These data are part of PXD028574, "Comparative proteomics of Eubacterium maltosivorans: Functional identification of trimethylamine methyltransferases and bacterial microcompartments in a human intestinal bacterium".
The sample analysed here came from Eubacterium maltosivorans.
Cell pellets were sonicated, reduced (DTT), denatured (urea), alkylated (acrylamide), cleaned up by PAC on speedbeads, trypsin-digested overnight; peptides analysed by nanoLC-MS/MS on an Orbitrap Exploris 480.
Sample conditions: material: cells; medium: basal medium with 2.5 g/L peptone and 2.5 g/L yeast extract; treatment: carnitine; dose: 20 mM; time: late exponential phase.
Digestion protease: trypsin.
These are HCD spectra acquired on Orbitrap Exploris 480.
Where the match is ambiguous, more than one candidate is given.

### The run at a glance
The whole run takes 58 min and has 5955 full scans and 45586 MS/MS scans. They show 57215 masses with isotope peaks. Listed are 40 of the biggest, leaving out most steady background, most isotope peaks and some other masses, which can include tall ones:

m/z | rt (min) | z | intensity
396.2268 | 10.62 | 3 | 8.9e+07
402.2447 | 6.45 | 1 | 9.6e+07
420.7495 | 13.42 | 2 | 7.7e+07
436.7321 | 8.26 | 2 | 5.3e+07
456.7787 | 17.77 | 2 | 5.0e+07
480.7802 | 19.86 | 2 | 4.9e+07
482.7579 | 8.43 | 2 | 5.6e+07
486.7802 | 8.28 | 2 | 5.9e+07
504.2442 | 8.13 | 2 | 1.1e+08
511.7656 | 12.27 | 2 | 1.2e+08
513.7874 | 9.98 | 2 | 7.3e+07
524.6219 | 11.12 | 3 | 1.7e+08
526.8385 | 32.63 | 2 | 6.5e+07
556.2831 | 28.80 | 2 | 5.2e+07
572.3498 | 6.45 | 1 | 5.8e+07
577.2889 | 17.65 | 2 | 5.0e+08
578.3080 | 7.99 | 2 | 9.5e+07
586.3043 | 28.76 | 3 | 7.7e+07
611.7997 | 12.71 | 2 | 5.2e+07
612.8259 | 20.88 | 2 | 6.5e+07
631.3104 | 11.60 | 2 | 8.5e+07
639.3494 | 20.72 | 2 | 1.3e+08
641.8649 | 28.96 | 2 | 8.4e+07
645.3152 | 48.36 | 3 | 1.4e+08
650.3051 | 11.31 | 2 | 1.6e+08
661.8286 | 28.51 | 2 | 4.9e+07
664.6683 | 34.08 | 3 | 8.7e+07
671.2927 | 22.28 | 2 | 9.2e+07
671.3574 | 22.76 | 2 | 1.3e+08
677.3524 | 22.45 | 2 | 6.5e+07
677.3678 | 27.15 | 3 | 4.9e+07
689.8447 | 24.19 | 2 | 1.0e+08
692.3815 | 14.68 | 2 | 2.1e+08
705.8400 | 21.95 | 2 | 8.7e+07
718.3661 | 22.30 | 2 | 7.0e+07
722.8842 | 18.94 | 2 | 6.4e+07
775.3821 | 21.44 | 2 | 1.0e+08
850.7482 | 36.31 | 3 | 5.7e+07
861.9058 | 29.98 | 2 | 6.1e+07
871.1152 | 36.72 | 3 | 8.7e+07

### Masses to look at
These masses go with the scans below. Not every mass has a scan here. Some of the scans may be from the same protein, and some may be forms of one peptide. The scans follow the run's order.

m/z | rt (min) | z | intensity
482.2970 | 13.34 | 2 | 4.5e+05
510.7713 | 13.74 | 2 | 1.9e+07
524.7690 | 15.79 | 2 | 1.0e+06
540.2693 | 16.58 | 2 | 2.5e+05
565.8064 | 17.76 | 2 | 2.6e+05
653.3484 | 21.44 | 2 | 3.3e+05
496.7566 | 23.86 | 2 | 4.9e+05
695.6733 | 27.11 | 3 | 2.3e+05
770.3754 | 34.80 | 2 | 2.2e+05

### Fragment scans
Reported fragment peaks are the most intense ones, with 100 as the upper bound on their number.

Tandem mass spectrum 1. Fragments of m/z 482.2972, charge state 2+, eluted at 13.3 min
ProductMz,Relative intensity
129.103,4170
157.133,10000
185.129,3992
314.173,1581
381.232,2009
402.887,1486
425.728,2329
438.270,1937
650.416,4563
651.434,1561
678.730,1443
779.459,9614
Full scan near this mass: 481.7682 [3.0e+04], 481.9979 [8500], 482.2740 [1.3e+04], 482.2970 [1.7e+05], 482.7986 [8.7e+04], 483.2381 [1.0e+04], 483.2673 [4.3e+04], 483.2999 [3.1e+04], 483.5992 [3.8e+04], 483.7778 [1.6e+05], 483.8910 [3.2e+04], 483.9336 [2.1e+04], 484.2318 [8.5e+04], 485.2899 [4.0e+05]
Interpretation: ALEVLYKK
Match confidence: highly likely
Lower-ranked matches: none in contention
Ion assignments: 129.103: y1-H2O; 157.133: a2; 185.129: b2; 314.173: b3; 381.232: y6-H2O^2+; 438.270: y3; 650.416: y5; 779.459: y6

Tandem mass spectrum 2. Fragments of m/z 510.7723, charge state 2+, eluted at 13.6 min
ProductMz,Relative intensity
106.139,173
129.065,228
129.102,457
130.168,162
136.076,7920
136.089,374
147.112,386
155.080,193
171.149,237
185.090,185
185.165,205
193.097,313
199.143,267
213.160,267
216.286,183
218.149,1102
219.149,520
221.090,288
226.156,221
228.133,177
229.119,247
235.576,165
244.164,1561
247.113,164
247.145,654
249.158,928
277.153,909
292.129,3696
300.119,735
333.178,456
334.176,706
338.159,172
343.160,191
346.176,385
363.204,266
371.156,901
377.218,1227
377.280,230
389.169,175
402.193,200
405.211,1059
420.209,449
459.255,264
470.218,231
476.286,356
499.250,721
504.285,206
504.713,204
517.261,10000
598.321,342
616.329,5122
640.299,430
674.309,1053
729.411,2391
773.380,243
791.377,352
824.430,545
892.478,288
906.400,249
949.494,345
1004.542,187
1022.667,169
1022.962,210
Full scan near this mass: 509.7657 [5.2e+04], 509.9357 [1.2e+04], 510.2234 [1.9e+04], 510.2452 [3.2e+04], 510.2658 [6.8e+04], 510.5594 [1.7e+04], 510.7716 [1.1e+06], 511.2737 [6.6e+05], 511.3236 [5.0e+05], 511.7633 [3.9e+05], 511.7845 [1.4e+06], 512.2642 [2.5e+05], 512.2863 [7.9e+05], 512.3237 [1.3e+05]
Interpretation: AGYLVPSDAK
Match confidence: almost certain
Lower-ranked matches: none in contention
Ion assignments: 129.065: b2; 129.102: y1-H2O; 136.076: immonium Y; 147.112: y1; 185.090: int. PS; 185.165: int. LV-CO; 193.097: int. GY-CO; 213.160: int. LV; 218.149: y2; 221.090: int. GY; 249.158: int. YL-CO; 277.153: int. YL; 292.129: b3; 300.119: int. PSD; 333.178: y3; 334.176: int. GYL; 371.156: int. PSDA; 377.218: a4; 402.193: y4-H2O; 405.211: b4; 420.209: y4; 476.286: a5; 499.250: y5-H2O; 504.285: b5; 517.261: y5; 598.321: y6-H2O; 616.329: y6; 729.411: y7; 892.478: y8; 949.494: y9

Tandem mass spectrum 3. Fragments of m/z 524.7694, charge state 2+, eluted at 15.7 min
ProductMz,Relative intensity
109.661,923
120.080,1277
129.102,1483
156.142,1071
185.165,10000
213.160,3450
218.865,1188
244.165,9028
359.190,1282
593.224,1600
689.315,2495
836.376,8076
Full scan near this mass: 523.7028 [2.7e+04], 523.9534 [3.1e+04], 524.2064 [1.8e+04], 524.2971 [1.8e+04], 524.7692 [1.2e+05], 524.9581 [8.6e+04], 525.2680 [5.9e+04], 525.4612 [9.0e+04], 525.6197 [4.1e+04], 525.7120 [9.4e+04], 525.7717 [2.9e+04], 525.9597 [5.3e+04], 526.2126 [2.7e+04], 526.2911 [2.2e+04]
Interpretation: LVFNTDDPK
Match confidence: almost certain
Lower-ranked matches: none in contention
Ion assignments: 120.080: immonium F; 129.102: y1-H2O; 185.165: a2; 213.160: b2; 244.165: y2; 359.190: y3; 689.315: y6; 836.376: y7

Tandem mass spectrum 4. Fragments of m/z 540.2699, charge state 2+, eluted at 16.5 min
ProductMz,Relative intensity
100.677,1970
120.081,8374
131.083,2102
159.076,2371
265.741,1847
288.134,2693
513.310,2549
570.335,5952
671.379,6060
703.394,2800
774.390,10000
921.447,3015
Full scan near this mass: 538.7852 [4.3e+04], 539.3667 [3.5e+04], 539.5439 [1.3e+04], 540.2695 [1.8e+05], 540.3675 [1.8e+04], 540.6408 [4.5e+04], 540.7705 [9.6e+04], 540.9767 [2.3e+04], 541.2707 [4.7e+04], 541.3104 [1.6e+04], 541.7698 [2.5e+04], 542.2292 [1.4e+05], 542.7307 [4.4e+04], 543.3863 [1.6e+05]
Interpretation: GTFCTGPQIR
Match confidence: almost certain
Lower-ranked matches: none in contention
Ion assignments: 120.081: immonium F; 131.083: a2; 159.076: b2; 288.134: b3-H2O; 513.310: y4; 570.335: y5; 671.379: y6; 774.390: y7; 921.447: y8

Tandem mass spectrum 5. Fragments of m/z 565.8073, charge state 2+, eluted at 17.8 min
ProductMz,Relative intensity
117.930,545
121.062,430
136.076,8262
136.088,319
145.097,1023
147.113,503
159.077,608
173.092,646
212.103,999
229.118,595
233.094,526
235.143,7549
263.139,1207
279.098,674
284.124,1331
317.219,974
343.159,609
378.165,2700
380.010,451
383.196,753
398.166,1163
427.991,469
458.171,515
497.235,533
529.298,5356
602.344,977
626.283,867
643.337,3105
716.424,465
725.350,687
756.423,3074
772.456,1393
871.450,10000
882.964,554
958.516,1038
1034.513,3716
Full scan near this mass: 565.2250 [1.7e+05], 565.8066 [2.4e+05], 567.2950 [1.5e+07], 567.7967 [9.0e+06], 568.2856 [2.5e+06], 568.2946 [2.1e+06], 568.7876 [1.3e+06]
Interpretation: ATGEGIEALAAK
Match confidence: highly likely
Lower-ranked matches: none in contention
Ion assignments: 145.097: a2; 147.113: y1; 173.092: b2; 212.103: b3-H2O; 398.166: b5-H2O; 602.344: y6; 772.456: y8; 958.516: y10

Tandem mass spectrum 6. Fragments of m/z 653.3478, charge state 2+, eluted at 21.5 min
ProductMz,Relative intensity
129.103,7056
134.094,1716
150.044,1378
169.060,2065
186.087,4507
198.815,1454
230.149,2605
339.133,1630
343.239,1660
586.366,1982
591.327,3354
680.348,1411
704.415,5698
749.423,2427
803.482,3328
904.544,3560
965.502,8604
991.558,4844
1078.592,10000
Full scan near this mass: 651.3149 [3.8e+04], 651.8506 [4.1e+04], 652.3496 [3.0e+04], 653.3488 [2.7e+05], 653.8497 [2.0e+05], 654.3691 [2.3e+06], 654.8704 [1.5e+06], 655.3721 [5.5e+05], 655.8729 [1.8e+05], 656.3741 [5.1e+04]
Interpretation: ANESTVITTLEK
Match confidence: almost certain
Lower-ranked matches: none in contention
Ion assignments: 129.103: y1-H2O; 169.060: b2-NH3; 186.087: b2; 591.327: y5; 704.415: y6; 803.482: y7; 904.544: y8; 991.558: y9

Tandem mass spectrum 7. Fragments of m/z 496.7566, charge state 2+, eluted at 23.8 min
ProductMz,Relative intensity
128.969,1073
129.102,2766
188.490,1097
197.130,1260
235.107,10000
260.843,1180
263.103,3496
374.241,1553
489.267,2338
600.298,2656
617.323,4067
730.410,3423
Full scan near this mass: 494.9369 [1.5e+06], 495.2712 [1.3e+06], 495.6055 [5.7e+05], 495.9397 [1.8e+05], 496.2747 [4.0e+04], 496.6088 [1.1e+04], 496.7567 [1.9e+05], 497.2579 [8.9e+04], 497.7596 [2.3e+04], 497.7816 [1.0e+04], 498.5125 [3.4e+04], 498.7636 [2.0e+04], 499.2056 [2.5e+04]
Interpretation: DFIQDLNK
Match confidence: almost certain
Lower-ranked matches: none in contention
Ion assignments: 129.102: y1-H2O; 235.107: a2; 263.103: b2; 374.241: y3; 489.267: y4; 600.298: y5-NH3; 617.323: y5; 730.410: y6

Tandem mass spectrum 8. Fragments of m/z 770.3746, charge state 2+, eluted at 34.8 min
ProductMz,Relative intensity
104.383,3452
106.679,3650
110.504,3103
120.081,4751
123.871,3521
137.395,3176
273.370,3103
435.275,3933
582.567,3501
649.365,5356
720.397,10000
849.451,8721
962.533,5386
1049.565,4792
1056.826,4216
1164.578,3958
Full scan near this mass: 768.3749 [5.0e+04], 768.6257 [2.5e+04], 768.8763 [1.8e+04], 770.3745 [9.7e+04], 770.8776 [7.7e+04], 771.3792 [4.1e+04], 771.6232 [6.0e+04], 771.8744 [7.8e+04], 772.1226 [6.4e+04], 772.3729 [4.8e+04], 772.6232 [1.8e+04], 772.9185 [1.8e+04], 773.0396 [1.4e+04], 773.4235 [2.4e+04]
Interpretation: FGGNDSLEAVDFLR
Match confidence: almost certain
Lower-ranked matches: none in contention
Ion assignments: 120.081: immonium F; 435.275: y3; 649.365: y5; 720.397: y6; 849.451: y7; 962.533: y8; 1049.565: y9; 1164.578: y10

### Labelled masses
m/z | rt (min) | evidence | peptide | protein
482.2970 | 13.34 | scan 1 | ALEVLYKK | Cytosol non-specific dipeptidase (A0A4P9C6Y0)
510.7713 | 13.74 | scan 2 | AGYLVPSDAK | rpmI
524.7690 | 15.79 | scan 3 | LVFNTDDPK | glgB
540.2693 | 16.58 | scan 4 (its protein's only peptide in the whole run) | GTFCTGPQIR | Aquaporin family protein (A0A4P9CCX4) (rests on one peptide)
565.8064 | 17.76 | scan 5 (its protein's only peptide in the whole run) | ATGEGIEALAAK | FAD-binding oxidoreductase (A0A4P9CBG4) (rests on one peptide)
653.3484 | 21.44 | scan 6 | ANESTVITTLEK | cobJ
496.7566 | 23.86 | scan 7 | DFIQDLNK | glgB
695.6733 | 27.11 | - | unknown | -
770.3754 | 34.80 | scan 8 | FGGNDSLEAVDFLR | glgB

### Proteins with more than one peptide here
- Scans 3, 7 and 8: 3 peptides of 1,4-alpha-glucan branching enzyme GlgB (glgB, A0A4P9C808). These scans cover residues 318-331, 490-497 and 567-575 of its 669 residues.